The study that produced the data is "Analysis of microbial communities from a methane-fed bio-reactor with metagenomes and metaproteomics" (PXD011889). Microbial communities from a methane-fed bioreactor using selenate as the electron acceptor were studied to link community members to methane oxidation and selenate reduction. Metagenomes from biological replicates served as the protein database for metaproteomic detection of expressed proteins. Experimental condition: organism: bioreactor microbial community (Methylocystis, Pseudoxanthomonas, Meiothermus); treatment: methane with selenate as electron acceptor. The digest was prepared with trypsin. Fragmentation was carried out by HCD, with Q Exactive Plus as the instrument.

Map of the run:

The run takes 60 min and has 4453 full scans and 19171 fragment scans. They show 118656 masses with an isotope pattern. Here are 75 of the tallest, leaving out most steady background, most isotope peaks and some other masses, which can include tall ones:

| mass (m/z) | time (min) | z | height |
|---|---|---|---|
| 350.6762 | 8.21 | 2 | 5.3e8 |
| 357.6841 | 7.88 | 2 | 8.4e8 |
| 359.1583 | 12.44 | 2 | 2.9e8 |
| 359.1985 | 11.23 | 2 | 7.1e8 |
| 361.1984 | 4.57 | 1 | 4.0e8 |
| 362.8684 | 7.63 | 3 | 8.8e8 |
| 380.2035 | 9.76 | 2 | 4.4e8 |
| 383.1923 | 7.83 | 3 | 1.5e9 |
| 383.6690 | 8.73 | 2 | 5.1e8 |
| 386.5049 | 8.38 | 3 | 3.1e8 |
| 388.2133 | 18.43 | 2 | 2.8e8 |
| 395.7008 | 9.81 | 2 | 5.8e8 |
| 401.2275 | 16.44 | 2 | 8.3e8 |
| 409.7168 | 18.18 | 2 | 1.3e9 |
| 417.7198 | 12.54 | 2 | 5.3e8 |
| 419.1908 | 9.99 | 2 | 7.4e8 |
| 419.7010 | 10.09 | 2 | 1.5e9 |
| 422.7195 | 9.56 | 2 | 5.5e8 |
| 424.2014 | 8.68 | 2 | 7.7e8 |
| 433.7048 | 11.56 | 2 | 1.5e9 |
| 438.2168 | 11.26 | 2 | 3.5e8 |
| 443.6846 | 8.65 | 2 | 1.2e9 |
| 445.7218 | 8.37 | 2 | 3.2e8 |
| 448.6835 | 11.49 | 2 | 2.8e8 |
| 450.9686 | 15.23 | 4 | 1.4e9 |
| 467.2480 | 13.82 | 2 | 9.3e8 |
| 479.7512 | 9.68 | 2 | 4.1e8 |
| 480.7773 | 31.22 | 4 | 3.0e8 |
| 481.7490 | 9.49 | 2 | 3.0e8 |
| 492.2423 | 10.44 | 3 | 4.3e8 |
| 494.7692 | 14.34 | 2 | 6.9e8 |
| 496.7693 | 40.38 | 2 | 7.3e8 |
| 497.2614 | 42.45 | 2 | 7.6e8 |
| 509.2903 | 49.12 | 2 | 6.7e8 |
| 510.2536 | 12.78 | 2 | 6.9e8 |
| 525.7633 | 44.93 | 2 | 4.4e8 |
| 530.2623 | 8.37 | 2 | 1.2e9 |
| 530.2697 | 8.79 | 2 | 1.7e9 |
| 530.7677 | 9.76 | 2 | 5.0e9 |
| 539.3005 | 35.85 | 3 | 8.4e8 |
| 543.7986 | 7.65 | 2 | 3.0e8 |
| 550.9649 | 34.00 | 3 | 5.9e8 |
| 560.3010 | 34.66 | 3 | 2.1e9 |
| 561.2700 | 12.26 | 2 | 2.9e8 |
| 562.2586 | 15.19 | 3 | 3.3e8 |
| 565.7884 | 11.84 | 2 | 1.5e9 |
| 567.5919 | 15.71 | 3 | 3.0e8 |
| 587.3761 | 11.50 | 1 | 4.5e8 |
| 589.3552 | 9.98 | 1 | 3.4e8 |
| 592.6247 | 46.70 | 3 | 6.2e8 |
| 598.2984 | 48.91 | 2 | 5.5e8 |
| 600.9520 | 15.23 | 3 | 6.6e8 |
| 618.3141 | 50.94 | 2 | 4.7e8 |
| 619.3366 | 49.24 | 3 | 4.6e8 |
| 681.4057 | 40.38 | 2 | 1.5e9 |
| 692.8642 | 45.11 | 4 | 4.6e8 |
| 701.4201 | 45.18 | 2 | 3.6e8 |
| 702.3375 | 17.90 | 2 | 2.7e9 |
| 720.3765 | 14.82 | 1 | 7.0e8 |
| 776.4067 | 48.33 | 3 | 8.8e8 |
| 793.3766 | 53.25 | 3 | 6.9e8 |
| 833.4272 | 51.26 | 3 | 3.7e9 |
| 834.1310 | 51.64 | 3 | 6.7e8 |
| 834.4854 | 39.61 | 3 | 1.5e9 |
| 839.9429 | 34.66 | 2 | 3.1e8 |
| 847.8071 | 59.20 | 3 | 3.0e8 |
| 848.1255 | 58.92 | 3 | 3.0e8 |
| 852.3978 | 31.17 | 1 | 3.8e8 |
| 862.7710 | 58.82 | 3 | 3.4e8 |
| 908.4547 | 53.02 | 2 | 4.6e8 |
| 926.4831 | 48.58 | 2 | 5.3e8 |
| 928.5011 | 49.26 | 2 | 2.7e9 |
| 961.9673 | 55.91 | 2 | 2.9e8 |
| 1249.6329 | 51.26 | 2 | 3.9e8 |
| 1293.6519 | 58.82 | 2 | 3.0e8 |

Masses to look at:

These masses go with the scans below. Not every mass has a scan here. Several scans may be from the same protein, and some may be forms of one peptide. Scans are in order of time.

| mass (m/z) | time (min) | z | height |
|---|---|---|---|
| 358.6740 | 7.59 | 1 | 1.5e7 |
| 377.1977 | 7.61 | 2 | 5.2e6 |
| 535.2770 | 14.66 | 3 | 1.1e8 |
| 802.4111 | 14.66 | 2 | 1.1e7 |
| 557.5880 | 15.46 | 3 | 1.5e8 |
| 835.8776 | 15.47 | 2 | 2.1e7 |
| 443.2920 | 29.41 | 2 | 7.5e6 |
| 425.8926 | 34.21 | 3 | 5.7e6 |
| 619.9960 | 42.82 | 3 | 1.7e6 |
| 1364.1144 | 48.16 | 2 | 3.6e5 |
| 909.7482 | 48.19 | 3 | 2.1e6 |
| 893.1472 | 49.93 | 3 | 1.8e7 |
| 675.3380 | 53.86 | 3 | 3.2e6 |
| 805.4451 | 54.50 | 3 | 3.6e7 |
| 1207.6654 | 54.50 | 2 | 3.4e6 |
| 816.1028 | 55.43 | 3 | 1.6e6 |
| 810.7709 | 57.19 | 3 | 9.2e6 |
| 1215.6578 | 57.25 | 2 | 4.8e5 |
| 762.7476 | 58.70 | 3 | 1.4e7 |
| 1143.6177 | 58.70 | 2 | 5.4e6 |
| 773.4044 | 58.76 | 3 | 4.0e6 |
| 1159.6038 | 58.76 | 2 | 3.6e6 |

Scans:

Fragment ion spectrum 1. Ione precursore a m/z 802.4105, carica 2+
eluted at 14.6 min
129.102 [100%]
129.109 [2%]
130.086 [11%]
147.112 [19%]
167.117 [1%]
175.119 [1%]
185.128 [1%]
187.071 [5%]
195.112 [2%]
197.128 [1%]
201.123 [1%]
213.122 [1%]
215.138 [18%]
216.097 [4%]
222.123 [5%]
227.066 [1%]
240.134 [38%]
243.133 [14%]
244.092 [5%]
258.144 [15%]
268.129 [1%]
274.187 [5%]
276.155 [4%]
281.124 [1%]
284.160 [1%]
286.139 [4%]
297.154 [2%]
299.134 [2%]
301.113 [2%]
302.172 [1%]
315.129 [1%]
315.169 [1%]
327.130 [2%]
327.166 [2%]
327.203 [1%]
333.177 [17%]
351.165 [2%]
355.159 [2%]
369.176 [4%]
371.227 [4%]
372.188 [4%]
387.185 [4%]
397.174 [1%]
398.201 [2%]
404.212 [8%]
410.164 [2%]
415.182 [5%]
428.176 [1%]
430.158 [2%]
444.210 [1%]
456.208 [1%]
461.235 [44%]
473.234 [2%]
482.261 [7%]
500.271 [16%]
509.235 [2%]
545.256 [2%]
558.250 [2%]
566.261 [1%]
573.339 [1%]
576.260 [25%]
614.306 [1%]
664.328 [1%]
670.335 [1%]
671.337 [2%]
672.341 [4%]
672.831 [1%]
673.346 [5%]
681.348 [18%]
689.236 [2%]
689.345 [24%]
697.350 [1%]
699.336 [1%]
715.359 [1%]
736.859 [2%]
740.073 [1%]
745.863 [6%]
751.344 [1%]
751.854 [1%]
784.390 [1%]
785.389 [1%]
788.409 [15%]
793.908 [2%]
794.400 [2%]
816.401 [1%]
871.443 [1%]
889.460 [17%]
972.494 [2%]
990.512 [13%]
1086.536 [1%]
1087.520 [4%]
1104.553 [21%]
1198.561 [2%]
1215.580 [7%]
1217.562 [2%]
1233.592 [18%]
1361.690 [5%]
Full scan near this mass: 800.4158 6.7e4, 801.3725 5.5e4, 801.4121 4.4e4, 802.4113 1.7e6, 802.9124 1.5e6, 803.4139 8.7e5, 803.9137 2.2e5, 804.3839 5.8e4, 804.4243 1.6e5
Matched peaks: 129.102 y1-H2O, 130.086 y1-NH3, 147.112 y1, 215.138 a2, 243.133 b2, 244.092 internal DGA, 286.139 internal IDG, 301.113 internal DGAG, 369.176 internal EKE-H2O, 371.227 b3, 372.188 y4-H2O, 387.185 internal EKE, 473.234 internal KENT, 482.261 b4-H2O, 500.271 b4, 614.306 b5, 672.341 y13-H2O++, 672.831 y13-NH3++, 681.348 y13++, 697.350 b6-H2O, 715.359 b6, 736.859 y14-H2O++, 745.863 y14++, 788.409 y8, 816.401 b7, 871.443 y9-H2O, 889.460 y9, 972.494 y10-H2O, 990.512 y10, 1086.536 y11-H2O, 1087.520 y11-NH3, 1104.553 y11, 1215.580 y12-H2O, 1233.592 y12, 1361.690 y13
Likeliest peptide: IEKENTTIIDGAGDK 99%
From: a variant or close relative of Chaperonin GroEL (groL, A0ABX6EJM1, Methylocystis rosea)

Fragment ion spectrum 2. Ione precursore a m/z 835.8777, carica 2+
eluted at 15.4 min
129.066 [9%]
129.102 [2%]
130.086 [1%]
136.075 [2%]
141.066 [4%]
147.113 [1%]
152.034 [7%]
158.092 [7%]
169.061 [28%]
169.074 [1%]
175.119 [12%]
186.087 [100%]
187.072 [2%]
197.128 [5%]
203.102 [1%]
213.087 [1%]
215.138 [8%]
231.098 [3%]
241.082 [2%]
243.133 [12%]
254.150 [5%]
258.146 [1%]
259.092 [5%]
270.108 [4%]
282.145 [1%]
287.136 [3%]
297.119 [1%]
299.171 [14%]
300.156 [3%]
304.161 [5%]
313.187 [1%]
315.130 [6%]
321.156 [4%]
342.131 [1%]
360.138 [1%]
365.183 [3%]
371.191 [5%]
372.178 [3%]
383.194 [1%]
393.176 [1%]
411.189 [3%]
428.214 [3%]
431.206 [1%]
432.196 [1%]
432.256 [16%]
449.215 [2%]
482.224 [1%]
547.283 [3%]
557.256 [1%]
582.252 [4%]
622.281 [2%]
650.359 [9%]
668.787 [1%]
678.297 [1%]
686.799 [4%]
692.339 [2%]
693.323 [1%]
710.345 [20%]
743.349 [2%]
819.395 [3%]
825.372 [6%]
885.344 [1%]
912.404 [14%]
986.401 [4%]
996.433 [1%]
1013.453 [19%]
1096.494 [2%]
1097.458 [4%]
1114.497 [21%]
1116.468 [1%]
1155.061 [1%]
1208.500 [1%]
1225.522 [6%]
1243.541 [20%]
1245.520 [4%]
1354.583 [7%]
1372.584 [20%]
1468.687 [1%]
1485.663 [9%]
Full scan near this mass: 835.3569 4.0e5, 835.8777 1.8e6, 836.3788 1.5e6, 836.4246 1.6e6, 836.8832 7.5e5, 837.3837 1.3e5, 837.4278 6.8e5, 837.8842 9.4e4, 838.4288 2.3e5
Matched peaks: 129.102 y1-H2O, 130.086 y1-NH3, 136.075 imm. Y, 147.113 y1, 158.092 a2, 169.061 b2-NH3, 186.087 b2, 203.102 internal TT, 213.087 internal ET-H2O, 215.138 internal IE-CO, 231.098 internal ET, 241.082 internal EE-H2O, 243.133 internal IE, 258.146 y2-H2O, 259.092 internal EE, 282.145 b3-NH3, 299.171 b3, 342.131 internal EET-H2O, 360.138 internal EET, 371.191 internal QIE, 372.178 internal IEE, 411.189 b4-NH3, 428.214 b4, 432.256 y3, 547.283 y4, 557.256 b5, 686.799 y11++, 692.339 y5-H2O, 693.323 y5-NH3, 710.345 y5, 825.372 y6, 912.404 y7, 996.433 y8-NH3, 1013.453 y8, 1096.494 y9-H2O, 1114.497 y9, 1225.522 y10-H2O, 1243.541 y10, 1354.583 y11-H2O, 1372.584 y11, 1485.663 y12
Likeliest peptide: GQIEETTSDYDREK 99%
From: Chaperonin GroEL (groL, A0ABX6EJM1, Methylocystis rosea)

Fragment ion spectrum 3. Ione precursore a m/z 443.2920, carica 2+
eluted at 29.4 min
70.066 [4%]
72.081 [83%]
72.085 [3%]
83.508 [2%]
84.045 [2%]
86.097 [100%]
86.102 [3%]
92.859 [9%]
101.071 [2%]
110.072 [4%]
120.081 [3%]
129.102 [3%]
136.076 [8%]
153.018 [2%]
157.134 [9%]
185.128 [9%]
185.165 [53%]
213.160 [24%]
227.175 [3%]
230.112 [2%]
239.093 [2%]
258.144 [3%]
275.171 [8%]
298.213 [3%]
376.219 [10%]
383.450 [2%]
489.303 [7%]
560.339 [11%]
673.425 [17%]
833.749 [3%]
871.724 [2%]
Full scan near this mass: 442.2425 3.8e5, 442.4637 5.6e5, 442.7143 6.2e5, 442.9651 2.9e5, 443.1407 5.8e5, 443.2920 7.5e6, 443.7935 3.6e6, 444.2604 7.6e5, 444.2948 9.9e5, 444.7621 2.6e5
Matched peaks: 72.081 imm. V, 84.045 imm. Q-NH3, 86.097 imm. L/I, 101.071 imm. Q, 129.102 y1-H2O, 157.134 internal LA-CO, 185.128 internal LA, 185.165 a2, 213.160 b2, 227.175 internal LL, 230.112 internal TQ, 258.144 y2-NH3, 275.171 y2, 298.213 internal LLA, 376.219 y3, 489.303 y4, 560.339 y5, 673.425 y6
Likeliest peptide: VLLALTQK 99%
From: Adenylosuccinate lyase (purB, A0A9W6GRB6, Methylocystis echinoides)

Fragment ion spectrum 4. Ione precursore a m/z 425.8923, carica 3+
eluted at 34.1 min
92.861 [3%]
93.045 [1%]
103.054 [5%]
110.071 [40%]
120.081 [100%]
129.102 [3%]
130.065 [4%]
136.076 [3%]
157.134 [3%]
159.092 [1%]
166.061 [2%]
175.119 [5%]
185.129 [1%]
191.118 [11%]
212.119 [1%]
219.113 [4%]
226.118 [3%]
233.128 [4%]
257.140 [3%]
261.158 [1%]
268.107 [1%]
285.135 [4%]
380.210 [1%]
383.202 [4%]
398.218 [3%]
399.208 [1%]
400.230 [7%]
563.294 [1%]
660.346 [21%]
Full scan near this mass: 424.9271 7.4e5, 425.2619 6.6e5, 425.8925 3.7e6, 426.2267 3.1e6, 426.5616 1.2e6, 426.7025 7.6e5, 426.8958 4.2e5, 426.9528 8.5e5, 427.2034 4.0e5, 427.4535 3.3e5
Matched peaks: 110.071 imm. H, 120.081 imm. F, 136.076 imm. Y, 157.134 internal AL-CO, 175.119 y1, 185.129 internal AL, 191.118 a2, 219.113 b2, 226.118 internal PQ, 257.140 internal FH-CO, 261.158 internal LF, 285.135 internal FH, 383.202 y3-NH3, 398.218 internal LFH, 399.208 y6++, 400.230 y3, 563.294 y4, 660.346 y5
Likeliest peptide: FALFHPYPQR 90%
From: TonB-dependent receptor (EHO51_12960, A0A3G8M738, Methylocystis rosea)

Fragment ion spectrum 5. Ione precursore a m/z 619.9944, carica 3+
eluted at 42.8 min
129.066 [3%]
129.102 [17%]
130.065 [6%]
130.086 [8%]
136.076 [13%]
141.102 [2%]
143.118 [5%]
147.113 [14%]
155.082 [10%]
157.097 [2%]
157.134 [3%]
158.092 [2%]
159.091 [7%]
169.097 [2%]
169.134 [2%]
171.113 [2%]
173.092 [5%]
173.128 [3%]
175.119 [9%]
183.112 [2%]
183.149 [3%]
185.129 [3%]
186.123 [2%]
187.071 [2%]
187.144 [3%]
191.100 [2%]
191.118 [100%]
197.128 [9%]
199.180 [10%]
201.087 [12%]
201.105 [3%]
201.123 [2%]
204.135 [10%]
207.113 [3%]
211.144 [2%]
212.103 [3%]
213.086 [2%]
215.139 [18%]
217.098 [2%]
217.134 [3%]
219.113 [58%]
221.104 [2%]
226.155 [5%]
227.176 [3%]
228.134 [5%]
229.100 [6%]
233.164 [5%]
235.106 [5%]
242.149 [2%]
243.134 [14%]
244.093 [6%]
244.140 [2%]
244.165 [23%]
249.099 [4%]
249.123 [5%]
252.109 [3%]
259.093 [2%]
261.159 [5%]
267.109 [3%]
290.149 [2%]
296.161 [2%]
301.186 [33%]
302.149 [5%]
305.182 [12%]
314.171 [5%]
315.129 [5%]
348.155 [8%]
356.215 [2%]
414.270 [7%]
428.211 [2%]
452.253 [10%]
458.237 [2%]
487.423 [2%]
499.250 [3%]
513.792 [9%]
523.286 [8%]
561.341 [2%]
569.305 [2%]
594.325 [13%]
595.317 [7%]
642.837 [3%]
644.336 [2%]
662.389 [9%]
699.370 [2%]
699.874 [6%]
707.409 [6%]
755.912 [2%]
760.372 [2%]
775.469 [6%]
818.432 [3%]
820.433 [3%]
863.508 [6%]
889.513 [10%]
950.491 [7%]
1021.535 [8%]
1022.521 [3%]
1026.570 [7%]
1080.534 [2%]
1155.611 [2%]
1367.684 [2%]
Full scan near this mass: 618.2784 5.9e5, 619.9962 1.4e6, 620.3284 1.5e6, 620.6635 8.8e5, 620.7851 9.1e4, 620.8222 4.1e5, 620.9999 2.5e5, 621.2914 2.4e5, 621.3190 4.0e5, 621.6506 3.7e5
Matched peaks: 129.102 y1-H2O, 130.086 y1-NH3, 143.118 internal IG-CO, 147.113 y1, 155.082 internal GP, 171.113 internal IG, 173.092 internal AE-CO, 187.144 internal IT-CO, 191.118 a2, 197.128 internal IT-H2O, 199.180 internal IL-CO, 201.087 internal AE, 201.105 b2-H2O, 215.139 internal IT, 219.113 b2, 226.155 y2-H2O, 227.176 internal IL, 228.134 internal NI, 233.164 internal FI-CO, 243.134 internal EI, 244.165 y2, 249.099 internal EH-H2O, 249.123 internal TF, 252.109 internal HN, 259.093 internal EE, 261.159 internal FI, 267.109 internal EH, 296.161 internal AEI-H2O, 301.186 y3, 314.171 internal AEI, 348.155 b3, 356.215 internal EIL, 414.270 y4, 513.792 y9++, 561.341 y5, 569.305 y10-H2O++, 642.837 y11++, 662.389 y6, 699.370 y12++, 755.912 y13++, 775.469 y7, 820.433 y14++, 889.513 y8, 1026.570 y9, 1155.611 y10
Likeliest peptide: FAEILEEHNITFIGPK 99%
From: Biotin carboxylase (accC, A0A9W6GU41, Methylocystis echinoides)

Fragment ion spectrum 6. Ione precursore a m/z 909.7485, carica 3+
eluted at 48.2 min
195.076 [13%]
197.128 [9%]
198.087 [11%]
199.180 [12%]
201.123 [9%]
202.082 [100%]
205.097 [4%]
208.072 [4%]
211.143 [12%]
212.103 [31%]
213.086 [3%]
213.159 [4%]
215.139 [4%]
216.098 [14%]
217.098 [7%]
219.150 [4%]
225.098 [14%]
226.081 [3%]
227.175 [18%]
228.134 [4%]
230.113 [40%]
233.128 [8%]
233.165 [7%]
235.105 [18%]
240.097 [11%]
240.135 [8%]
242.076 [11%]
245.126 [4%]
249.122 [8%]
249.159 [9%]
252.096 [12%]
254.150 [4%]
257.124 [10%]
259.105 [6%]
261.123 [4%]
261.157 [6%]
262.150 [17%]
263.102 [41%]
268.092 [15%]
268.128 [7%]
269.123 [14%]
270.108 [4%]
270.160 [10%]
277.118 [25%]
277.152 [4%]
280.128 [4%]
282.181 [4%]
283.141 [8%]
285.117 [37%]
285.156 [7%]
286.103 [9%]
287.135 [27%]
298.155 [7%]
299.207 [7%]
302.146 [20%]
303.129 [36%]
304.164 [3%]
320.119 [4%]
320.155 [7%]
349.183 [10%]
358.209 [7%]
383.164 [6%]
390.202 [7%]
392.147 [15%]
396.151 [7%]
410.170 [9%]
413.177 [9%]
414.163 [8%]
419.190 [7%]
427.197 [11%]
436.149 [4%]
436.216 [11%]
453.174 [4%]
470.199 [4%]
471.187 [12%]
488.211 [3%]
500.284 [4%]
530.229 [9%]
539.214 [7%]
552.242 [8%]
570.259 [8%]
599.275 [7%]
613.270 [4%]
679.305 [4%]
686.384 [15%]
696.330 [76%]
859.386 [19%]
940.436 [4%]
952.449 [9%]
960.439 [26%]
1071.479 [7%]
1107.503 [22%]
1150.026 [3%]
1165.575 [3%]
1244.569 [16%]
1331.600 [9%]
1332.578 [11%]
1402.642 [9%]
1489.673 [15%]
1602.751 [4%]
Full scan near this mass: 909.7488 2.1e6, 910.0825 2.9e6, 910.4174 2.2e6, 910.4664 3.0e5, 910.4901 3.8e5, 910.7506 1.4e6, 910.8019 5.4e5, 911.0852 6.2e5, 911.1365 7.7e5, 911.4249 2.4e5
Matched peaks: 198.087 internal NT-H2O, 201.123 internal LS, 202.082 b2, 212.103 internal TQ-H2O, 216.098 internal NT, 225.098 internal SH, 230.113 internal TQ, 233.128 internal YP-CO, 235.105 internal FD-CO, 245.126 y2-NH3, 249.122 internal FT, 259.105 internal FE-H2O, 261.123 internal YP, 262.150 y2, 263.102 internal FD, 269.123 internal TQG-H2O, 277.118 internal FE, 285.117 b3-H2O, 285.156 internal QGV, 286.103 b3-NH3, 287.135 internal TQG, 303.129 b3, 304.164 internal GVF, 349.183 y3, 383.164 internal SASH, 390.202 internal FEL, 392.147 internal DFE, 410.170 internal FDF, 413.177 b4-H2O, 414.163 b4-NH3, 419.190 y4-NH3, 436.216 y4, 470.199 b5-H2O, 471.187 b5-NH3, 488.211 b5, 539.214 internal FDFE, 599.275 y5, 679.305 y6-NH3, 696.330 y6, 859.386 y7, 960.439 y8, 1107.503 y9, 1244.569 y10, 1331.600 y11, 1402.642 y12, 1489.673 y13, 1602.751 y14
Likeliest peptide: SNTQGVFDFELSASHFTYPYSSSR 99%
From: TonB-dependent receptor (EHO51_12960, A0A3G8M738, Methylocystis rosea)

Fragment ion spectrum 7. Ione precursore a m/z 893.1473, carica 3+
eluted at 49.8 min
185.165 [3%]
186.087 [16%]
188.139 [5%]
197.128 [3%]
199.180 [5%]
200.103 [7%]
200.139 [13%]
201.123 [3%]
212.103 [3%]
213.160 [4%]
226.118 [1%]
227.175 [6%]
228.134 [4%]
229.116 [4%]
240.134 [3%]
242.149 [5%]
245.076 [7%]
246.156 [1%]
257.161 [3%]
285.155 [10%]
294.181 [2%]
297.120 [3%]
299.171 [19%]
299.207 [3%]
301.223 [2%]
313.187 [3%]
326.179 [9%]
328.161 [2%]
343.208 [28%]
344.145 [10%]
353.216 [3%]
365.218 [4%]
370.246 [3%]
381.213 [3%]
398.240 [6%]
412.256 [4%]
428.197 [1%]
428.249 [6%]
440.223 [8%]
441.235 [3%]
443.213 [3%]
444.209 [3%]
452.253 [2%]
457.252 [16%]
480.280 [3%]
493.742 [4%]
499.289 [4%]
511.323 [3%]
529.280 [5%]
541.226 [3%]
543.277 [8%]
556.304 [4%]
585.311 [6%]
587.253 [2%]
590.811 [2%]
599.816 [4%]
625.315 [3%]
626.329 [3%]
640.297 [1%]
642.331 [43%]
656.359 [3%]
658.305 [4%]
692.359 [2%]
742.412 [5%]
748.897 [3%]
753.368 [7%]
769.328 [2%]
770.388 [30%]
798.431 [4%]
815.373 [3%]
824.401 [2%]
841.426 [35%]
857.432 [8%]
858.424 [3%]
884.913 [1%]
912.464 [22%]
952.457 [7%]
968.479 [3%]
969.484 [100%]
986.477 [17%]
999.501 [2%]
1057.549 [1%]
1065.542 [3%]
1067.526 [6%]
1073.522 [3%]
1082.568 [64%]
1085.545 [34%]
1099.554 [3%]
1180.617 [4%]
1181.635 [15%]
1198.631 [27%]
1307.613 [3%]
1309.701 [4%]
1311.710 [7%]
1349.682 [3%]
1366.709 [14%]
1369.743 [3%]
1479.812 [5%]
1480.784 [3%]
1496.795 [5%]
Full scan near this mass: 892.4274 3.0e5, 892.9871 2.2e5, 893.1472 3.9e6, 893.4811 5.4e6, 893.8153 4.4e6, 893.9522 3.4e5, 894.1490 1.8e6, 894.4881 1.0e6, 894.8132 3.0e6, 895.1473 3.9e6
Matched peaks: -
Likeliest peptide: unknown

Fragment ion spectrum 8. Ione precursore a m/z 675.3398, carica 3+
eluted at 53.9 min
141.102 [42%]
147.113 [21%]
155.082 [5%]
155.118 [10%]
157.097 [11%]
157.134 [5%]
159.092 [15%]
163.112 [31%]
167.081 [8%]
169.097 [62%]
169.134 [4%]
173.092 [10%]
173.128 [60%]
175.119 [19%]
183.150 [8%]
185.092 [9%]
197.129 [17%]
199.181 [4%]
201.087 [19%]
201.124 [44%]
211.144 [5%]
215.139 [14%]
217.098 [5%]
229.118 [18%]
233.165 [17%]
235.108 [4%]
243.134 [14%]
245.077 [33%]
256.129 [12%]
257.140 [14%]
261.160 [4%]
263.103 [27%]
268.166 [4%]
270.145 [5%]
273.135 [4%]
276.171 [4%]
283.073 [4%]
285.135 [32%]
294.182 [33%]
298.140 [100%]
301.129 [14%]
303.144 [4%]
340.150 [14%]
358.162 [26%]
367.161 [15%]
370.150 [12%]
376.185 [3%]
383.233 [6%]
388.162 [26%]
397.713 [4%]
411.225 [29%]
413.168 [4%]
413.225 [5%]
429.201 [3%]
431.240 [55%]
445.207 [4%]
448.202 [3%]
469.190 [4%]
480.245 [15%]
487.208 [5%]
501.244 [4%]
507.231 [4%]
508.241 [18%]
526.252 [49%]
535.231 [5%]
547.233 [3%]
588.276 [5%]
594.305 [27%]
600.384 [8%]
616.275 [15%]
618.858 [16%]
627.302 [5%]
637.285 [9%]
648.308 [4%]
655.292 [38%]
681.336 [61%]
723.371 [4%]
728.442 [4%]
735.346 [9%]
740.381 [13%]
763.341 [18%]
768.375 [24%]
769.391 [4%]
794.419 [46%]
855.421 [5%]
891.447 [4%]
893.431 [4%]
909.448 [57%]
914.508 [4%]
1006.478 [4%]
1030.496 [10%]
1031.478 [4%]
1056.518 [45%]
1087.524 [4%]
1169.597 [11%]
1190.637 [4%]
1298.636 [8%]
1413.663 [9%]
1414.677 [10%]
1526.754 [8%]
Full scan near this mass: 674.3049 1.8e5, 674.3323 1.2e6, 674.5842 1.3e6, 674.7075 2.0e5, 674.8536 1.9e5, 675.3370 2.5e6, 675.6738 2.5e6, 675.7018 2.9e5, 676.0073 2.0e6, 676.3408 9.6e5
Matched peaks: 147.113 y1, 173.128 a2, 201.124 b2, 256.129 internal SPA, 276.171 y2-H2O, 294.182 y2, 298.140 internal PAE, 340.150 internal ELD-H2O, 358.162 internal ELD, 370.150 internal SYH-H2O, 376.185 internal LFD, 388.162 internal SYH, 397.713 y6++, 411.225 internal PAEL, 429.201 internal AELD, 431.240 y3, 480.245 b5-H2O, 501.244 internal LSYH, 526.252 internal PAELD, 535.231 internal SYHF, 594.305 y4, 655.292 internal PAELDE, 681.336 y5, 794.419 y6, 909.448 y7, 1056.518 y8, 1169.597 y9, 1298.636 y10, 1413.663 y11, 1414.677 y11 isotope, 1526.754 y12
Likeliest peptide: LSPAELDELFDLSYHFK 99%
From: Adenylosuccinate lyase (purB, A0A9W6GRB6, Methylocystis echinoides)

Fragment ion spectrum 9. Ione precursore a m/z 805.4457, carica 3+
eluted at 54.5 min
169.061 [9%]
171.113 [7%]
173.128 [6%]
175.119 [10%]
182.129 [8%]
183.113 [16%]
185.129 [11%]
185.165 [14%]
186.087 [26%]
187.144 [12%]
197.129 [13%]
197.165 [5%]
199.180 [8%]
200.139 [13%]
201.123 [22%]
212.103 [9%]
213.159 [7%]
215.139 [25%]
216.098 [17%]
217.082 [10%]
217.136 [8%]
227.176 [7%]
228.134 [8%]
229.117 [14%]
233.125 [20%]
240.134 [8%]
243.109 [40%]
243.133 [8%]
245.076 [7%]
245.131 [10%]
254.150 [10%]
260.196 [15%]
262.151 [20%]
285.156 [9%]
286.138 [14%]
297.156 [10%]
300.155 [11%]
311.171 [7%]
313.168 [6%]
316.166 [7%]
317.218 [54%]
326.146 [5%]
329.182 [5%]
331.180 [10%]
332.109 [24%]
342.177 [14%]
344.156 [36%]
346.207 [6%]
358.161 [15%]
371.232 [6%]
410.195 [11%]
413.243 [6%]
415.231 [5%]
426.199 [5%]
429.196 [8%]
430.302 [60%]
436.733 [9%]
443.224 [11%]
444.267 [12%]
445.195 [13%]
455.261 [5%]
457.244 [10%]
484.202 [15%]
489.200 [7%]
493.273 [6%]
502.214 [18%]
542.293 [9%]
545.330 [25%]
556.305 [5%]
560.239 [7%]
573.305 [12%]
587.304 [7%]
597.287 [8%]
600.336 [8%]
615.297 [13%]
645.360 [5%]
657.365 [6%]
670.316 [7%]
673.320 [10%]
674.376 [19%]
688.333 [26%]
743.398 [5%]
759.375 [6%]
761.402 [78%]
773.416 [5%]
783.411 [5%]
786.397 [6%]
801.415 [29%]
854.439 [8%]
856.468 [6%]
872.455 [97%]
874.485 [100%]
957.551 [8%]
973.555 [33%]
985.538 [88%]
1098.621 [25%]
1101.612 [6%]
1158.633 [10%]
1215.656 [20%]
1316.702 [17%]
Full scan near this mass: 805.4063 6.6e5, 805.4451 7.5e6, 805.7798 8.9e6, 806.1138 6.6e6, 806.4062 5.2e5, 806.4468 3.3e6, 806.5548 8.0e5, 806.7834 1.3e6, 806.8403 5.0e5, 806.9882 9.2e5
Matched peaks: 182.129 b2-H2O, 183.113 b2-NH3, 200.139 b2, 216.098 internal TGG, 260.196 y2, 286.138 internal DLG, 300.155 internal DIA, 313.168 b3-H2O, 316.166 internal AML, 317.218 y3, 329.182 internal LTGG, 331.180 b3, 358.161 internal LED, 429.196 internal EDIA, 430.302 y4, 436.733 b8++, 444.267 b4, 489.200 internal MLED, 493.273 b9++, 545.330 y5, 573.305 b5, 600.336 b11++, 657.365 b13++, 670.316 b6-H2O, 674.376 y6, 688.333 b6, 783.411 b7-H2O, 801.415 b7, 854.439 b8-H2O, 872.455 b8, 985.538 b9, 1098.621 b10
Likeliest peptide: KAMLEDIAILTGGELIAEDLGIK as its M+1 isotope 99%
From: Chaperonin GroEL (groL, A0ABX6EJM1, Methylocystis rosea)

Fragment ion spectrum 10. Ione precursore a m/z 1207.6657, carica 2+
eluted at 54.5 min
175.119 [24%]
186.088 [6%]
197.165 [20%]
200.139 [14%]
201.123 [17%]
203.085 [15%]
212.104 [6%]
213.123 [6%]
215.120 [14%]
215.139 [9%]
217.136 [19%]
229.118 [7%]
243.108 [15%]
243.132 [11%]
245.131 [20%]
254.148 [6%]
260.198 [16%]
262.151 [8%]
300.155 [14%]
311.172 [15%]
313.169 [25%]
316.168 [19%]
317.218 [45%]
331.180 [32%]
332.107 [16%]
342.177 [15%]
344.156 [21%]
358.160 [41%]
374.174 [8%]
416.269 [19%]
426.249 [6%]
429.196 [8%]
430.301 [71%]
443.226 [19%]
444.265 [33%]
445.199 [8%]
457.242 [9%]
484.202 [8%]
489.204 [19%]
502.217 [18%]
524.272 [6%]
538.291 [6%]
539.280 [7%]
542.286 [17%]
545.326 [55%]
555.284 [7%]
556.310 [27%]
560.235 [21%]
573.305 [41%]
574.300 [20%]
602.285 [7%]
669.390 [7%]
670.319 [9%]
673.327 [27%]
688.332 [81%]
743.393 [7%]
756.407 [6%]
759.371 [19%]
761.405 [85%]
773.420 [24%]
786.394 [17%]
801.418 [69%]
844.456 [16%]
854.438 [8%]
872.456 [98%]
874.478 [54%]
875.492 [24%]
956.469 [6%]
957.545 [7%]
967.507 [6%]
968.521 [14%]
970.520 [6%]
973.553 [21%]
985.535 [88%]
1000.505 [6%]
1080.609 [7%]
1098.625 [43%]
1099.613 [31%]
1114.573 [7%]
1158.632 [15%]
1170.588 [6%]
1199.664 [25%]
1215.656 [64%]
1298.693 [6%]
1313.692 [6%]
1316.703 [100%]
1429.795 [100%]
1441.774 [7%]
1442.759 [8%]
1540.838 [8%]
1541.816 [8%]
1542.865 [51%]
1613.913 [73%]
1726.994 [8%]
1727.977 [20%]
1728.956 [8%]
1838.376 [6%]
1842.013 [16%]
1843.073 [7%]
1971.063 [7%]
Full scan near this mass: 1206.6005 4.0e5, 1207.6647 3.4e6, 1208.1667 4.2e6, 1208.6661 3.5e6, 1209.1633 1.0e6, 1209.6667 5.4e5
Matched peaks: 200.139 b2, 260.198 y2, 300.155 internal DIA, 313.169 b3-H2O, 316.168 internal AML, 317.218 y3, 331.180 b3, 358.160 internal LED, 374.174 internal MLE, 416.269 a4, 426.249 b4-H2O, 429.196 internal EDIA, 430.301 y4, 444.265 b4, 489.204 internal MLED, 545.326 y5, 573.305 b5, 670.319 b6-H2O, 688.332 b6, 773.420 a7, 801.418 b7, 844.456 a8, 854.438 b8-H2O, 872.456 b8, 957.545 a9, 968.521 b9-NH3, 985.535 b9, 1080.609 b10-H2O, 1098.625 b10, 1199.664 b11, 1298.693 y13-NH3, 1313.692 b13, 1442.759 b14
Likeliest peptide: KAMLEDIAILTGGELIAEDLGIK as its M+1 isotope 99%
From: Chaperonin GroEL (groL, A0ABX6EJM1, Methylocystis rosea)

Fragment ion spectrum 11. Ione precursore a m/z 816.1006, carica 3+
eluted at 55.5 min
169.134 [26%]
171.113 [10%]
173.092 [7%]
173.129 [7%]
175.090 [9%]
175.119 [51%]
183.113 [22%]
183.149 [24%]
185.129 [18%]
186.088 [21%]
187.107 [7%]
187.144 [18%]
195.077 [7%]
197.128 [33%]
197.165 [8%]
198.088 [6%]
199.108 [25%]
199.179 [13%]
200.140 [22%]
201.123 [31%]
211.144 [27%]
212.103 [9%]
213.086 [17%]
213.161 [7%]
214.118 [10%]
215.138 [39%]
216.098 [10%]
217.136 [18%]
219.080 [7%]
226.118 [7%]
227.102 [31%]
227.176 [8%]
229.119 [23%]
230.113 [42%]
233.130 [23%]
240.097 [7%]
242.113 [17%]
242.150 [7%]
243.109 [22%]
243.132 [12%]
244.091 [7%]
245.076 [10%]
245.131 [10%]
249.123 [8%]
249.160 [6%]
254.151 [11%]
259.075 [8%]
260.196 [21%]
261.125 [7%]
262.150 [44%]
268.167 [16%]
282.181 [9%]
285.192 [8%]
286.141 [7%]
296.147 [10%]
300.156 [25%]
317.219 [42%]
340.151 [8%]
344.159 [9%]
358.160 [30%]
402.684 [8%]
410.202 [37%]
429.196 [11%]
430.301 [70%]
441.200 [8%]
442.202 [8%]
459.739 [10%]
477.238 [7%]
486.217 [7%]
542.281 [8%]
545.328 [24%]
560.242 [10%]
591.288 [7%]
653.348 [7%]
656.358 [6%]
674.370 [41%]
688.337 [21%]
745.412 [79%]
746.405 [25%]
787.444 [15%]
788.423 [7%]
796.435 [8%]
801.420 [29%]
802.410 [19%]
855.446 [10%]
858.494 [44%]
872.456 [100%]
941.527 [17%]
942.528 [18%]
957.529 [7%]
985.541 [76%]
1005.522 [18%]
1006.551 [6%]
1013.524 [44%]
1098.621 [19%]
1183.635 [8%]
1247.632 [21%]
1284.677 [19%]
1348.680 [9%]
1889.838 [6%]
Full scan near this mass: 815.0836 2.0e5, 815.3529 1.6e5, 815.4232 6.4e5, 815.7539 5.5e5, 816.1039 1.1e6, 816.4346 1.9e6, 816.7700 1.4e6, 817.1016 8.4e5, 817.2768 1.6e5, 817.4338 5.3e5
Matched peaks: 183.113 b2-NH3, 198.088 internal TGG-H2O, 200.140 b2, 214.118 b4-NH3++, 216.098 internal TGG, 243.109 internal GGQ, 260.196 y2, 286.141 internal DLG, 300.156 internal DIA, 317.219 y3, 340.151 internal LED-H2O, 344.159 internal TGGQ, 358.160 internal LED, 429.196 internal EDIA, 430.301 y4, 545.328 y5, 656.358 y6-H2O, 674.370 y6, 688.337 b6, 745.412 y7, 801.420 b7, 858.494 y8, 872.456 b8, 941.527 y9-CH4SO, 942.528 y9-CH4SO isotope, 985.541 b9, 1005.522 y9, 1098.621 b10, 1183.635 y12-CH4SO, 1247.632 y12, 1284.677 y13-CH4SO, 1348.680 y13
Likeliest peptide: KAMLEDIAILTGGQM(ox)IAEDLGIK 99%
From: a variant or close relative of Chaperonin GroEL (groL, A0ABX6EJM1, Methylocystis rosea)

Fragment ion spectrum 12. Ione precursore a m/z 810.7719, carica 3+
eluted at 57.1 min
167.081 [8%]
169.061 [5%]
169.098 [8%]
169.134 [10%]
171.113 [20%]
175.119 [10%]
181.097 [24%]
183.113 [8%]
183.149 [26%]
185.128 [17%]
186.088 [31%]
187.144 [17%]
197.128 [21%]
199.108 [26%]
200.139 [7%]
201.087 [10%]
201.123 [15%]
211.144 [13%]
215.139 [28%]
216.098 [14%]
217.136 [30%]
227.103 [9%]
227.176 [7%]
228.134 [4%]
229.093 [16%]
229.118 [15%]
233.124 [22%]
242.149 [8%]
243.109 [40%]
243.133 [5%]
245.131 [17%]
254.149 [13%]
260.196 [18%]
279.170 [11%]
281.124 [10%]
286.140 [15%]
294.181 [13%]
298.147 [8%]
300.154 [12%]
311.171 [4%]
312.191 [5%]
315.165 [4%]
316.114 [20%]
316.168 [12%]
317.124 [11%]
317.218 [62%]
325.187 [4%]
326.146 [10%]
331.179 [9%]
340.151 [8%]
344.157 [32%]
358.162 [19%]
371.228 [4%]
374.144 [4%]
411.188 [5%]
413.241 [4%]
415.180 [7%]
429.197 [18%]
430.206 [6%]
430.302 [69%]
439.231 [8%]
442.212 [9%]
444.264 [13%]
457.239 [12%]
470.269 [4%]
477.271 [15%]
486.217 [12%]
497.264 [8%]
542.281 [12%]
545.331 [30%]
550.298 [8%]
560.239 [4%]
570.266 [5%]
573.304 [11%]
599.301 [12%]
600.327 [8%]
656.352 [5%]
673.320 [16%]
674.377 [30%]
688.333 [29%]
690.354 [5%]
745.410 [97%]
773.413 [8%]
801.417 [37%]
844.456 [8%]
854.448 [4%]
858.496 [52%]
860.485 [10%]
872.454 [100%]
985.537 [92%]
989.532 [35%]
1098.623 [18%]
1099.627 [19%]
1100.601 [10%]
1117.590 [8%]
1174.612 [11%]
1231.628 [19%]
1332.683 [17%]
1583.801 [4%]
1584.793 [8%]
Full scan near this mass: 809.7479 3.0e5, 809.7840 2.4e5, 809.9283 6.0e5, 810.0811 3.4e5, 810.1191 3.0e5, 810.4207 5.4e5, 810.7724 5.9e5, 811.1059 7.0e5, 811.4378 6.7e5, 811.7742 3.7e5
Against scan 11, the neutral mass is about 15.99 Da lighter. Shared peaks include that scan's b10, y2, y3, y4, y5, y6, y7 and y8. Moved by the same mass: that scan's y9 to 989.532, y12 to 1231.628, y13 to 1332.683.
Matched peaks: 171.113 internal LG, 183.113 b2-NH3, 185.128 internal IA, 186.088 internal GQ, 187.144 internal LT-CO, 197.128 internal LT-H2O, 200.139 b2, 201.087 internal AE, 201.123 internal DI-CO, 215.139 internal LT, 216.098 internal TGG, 217.136 internal ML-CO, 227.176 internal IL, 229.118 internal DI, 243.109 internal GGQ, 243.133 internal LE, 245.131 internal ML, 260.196 y2, 286.140 internal DLG, 300.154 internal DIA, 316.114 internal AED, 316.168 internal AML, 317.218 y3, 331.179 b3, 340.151 internal LED-H2O, 344.157 internal TGGQ, 358.162 internal LED, 413.241 internal DIAI, 415.180 internal EDLG, 429.197 internal EDIA, 430.302 y4, 444.264 b4, 545.331 y5, 550.298 y10-H2O++, 573.304 b5, 674.377 y6, 688.333 b6, 745.410 y7, 801.417 b7, 844.456 a8, 854.448 b8-H2O, 858.496 y8, 872.454 b8, 985.537 b9, 989.532 y9, 1098.623 b10, 1099.627 b10 isotope, 1117.590 y10, 1174.612 y11, 1231.628 y12, 1332.683 y13
Likeliest peptide: KAMLEDIAILTGGQMIAEDLGIK 99%
From: a variant or close relative of Chaperonin GroEL (groL, A0ABX6EJM1, Methylocystis rosea)

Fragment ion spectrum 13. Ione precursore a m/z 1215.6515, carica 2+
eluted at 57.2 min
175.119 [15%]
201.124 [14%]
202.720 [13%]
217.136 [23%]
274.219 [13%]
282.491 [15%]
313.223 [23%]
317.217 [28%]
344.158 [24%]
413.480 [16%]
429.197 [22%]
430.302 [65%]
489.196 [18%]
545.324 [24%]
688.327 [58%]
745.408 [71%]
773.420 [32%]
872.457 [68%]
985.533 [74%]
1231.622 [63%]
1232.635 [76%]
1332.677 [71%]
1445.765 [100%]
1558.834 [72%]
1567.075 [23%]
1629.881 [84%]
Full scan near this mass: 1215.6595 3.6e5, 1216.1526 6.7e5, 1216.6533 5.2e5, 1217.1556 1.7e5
The same neutral mass as scan 12, at another charge and at about the same time. Recurring here: that scan's b8, b9, y3, y4, y5, y7, y12 and y13.
Matched peaks: 317.217 y3, 344.158 internal TGGQ, 429.197 internal EDIA, 430.302 y4, 489.196 internal MLED, 545.324 y5, 688.327 b6, 745.408 y7, 872.457 b8, 985.533 b9, 1231.622 y12, 1232.635 y12 isotope, 1332.677 y13, 1445.765 y14, 1558.834 y15, 1629.881 y16
Likeliest peptide: KAMLEDIAILTGGQMIAEDLGIK 90%
From: a variant or close relative of Chaperonin GroEL (groL, A0ABX6EJM1, Methylocystis rosea)

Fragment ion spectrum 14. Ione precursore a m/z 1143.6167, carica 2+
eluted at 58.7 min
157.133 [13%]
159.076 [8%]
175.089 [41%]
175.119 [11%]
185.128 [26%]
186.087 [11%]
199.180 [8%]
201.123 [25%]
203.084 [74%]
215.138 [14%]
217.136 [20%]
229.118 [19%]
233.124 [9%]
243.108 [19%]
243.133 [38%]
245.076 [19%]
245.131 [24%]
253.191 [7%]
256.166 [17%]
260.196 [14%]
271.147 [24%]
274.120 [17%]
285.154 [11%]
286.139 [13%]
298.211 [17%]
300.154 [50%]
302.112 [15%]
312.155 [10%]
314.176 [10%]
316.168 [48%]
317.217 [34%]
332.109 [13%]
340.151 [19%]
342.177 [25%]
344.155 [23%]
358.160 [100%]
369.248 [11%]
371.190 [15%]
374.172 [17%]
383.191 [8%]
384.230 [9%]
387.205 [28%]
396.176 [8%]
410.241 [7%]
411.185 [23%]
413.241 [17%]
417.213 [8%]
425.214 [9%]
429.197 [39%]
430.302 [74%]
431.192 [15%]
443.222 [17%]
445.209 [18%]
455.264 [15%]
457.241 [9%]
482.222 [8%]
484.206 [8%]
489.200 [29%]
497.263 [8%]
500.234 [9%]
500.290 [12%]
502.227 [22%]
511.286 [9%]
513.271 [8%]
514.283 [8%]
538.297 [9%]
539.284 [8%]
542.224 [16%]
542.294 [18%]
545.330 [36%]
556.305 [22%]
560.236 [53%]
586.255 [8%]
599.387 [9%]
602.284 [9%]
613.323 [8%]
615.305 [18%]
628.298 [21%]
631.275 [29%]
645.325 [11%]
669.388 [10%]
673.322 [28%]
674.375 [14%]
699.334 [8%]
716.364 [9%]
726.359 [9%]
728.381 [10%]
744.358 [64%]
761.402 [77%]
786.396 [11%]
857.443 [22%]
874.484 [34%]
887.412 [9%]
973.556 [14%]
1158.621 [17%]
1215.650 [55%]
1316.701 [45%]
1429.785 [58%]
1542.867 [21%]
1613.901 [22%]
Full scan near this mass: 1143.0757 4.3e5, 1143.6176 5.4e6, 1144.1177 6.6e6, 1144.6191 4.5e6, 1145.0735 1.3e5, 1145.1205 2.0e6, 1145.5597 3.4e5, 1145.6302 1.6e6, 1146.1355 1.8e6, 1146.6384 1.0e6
Matched peaks: 175.089 a2, 203.084 b2, 260.196 y2, 286.139 internal DLG, 298.211 internal IAI, 300.154 internal DIA, 316.168 b3, 317.217 y3, 340.151 internal LED-H2O, 358.160 internal LED, 374.172 internal MLE, 413.241 internal DIAI, 417.213 a4, 429.197 internal EDIA, 430.302 y4, 445.209 b4, 489.200 internal MLED, 542.224 b5-H2O, 545.330 y5, 560.236 b5, 645.325 a6, 673.322 b6, 674.375 y6, 716.364 a7, 728.381 y7-NH3, 744.358 b7, 857.443 b8
Likeliest peptide: AMLEDIAILTGGELIAEDLGIK as its M+1 isotope 99%
From: Chaperonin GroEL (groL, A0ABX6EJM1, Methylocystis rosea)

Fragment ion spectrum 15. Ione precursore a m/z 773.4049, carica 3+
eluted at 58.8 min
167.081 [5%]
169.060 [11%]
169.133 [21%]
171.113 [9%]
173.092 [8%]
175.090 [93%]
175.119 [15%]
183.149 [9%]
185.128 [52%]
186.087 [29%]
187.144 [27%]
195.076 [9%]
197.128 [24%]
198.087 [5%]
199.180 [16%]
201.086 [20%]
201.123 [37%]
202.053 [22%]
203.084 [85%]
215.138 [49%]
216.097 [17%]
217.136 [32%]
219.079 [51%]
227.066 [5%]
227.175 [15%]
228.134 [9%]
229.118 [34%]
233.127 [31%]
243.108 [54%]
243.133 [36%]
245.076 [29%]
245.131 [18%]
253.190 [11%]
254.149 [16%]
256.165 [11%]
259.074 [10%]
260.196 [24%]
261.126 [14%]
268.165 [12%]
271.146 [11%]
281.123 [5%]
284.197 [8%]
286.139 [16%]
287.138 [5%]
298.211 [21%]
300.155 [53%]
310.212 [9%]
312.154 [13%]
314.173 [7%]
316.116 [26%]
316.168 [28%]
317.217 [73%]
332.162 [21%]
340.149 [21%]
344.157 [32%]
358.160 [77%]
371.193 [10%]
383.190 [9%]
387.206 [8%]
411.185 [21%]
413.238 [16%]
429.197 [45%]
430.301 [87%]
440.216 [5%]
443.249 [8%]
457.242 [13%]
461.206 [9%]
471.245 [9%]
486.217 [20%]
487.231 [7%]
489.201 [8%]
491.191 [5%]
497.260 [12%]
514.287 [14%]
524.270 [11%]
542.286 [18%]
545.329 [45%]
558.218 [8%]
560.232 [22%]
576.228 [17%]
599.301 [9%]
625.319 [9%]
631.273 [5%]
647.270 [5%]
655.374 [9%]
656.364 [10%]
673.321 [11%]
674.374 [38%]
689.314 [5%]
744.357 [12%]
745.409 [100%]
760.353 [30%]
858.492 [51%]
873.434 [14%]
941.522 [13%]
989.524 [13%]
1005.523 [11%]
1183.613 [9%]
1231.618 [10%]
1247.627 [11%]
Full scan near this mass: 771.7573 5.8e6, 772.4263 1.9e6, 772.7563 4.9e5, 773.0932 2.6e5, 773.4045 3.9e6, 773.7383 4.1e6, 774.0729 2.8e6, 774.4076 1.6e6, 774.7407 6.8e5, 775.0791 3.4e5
Against scan 11, this peptide measures about 128.09 Da lighter. Recurring here: that scan's y2, y3, y4, y5, y6, y7 and y8.
Matched peaks: 198.087 internal TGG-H2O, 216.097 internal TGG, 219.079 b2, 243.108 internal GGQ, 260.196 y2, 268.165 b3-CH4SO, 284.197 internal LGI, 286.139 internal DLG, 298.211 internal IAI, 300.155 internal DIA, 316.116 internal AED, 316.168 internal MIA, 317.217 y3, 332.162 b3, 340.149 internal LED-H2O, 344.157 internal TGGQ, 358.160 internal LED, 413.238 internal DIAI, 429.197 internal EDIA, 430.301 y4, 461.206 b4, 471.245 internal LEDI, 545.329 y5, 558.218 b5-H2O, 576.228 b5, 625.319 b6-CH4SO, 656.364 y6-H2O, 674.374 y6, 689.314 b6, 745.409 y7, 760.353 b7, 858.492 y8, 873.434 b8, 989.524 y9, 1183.613 b12-H2O, 1231.618 y12
Likeliest peptide: AM(ox)LEDIAILTGGQMIAEDLGIK 99%
From: a variant or close relative of Chaperonin GroEL (groL, A0ABX6EJM1, Methylocystis rosea)

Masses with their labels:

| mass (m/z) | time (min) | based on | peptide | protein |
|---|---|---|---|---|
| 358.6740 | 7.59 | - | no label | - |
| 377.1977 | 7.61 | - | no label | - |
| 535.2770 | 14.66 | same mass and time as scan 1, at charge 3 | IEKENTTIIDGAGDK | a variant or close relative of groL |
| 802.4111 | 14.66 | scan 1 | IEKENTTIIDGAGDK | a variant or close relative of groL |
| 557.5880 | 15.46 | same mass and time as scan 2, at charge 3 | GQIEETTSDYDREK | groL |
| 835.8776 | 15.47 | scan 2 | GQIEETTSDYDREK | groL |
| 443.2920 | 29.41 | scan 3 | VLLALTQK | purB |
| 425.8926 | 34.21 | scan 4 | FALFHPYPQR | TonB-dependent receptor (A0A3G8M738) |
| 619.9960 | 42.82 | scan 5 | FAEILEEHNITFIGPK | accC |
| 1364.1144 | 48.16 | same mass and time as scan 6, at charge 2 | SNTQGVFDFELSASHFTYPYSSSR | TonB-dependent receptor (A0A3G8M738) |
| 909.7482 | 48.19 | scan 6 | SNTQGVFDFELSASHFTYPYSSSR | TonB-dependent receptor (A0A3G8M738) |
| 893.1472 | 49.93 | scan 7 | no label | - |
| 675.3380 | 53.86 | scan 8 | LSPAELDELFDLSYHFK | purB |
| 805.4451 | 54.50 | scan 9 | KAMLEDIAILTGGELIAEDLGIK as its M+1 isotope | groL |
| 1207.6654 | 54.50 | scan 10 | KAMLEDIAILTGGELIAEDLGIK as its M+1 isotope | groL |
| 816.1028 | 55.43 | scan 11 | KAMLEDIAILTGGQM(ox)IAEDLGIK | a variant or close relative of groL |
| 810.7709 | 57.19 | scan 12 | KAMLEDIAILTGGQMIAEDLGIK | a variant or close relative of groL |
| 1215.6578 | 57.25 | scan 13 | KAMLEDIAILTGGQMIAEDLGIK | a variant or close relative of groL |
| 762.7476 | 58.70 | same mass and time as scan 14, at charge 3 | AMLEDIAILTGGELIAEDLGIK as its M+1 isotope | groL |
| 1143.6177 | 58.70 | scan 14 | AMLEDIAILTGGELIAEDLGIK as its M+1 isotope | groL |
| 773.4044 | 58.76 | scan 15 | AM(ox)LEDIAILTGGQMIAEDLGIK | a variant or close relative of groL |
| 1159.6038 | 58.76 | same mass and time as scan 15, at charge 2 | AM(ox)LEDIAILTGGQMIAEDLGIK | a variant or close relative of groL |

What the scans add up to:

- Scans 1, 2, 9, 10, 11, 12, 13, 14 and 15: 6 peptides of Chaperonin GroEL (groL, A0ABX6EJM1, Methylocystis rosea) or of its close relatives.
- Scans 3 and 8: 2 peptides of Adenylosuccinate lyase (purB, A0A9W6GRB6, Methylocystis echinoides). These scans cover residues 360-367 and 406-422 of its 434 residues.
- Scans 4 and 6: 2 peptides of TonB-dependent receptor (EHO51_12960, A0A3G8M738, Methylocystis rosea). These scans cover residues 386-409 and 825-834 of its 876 residues.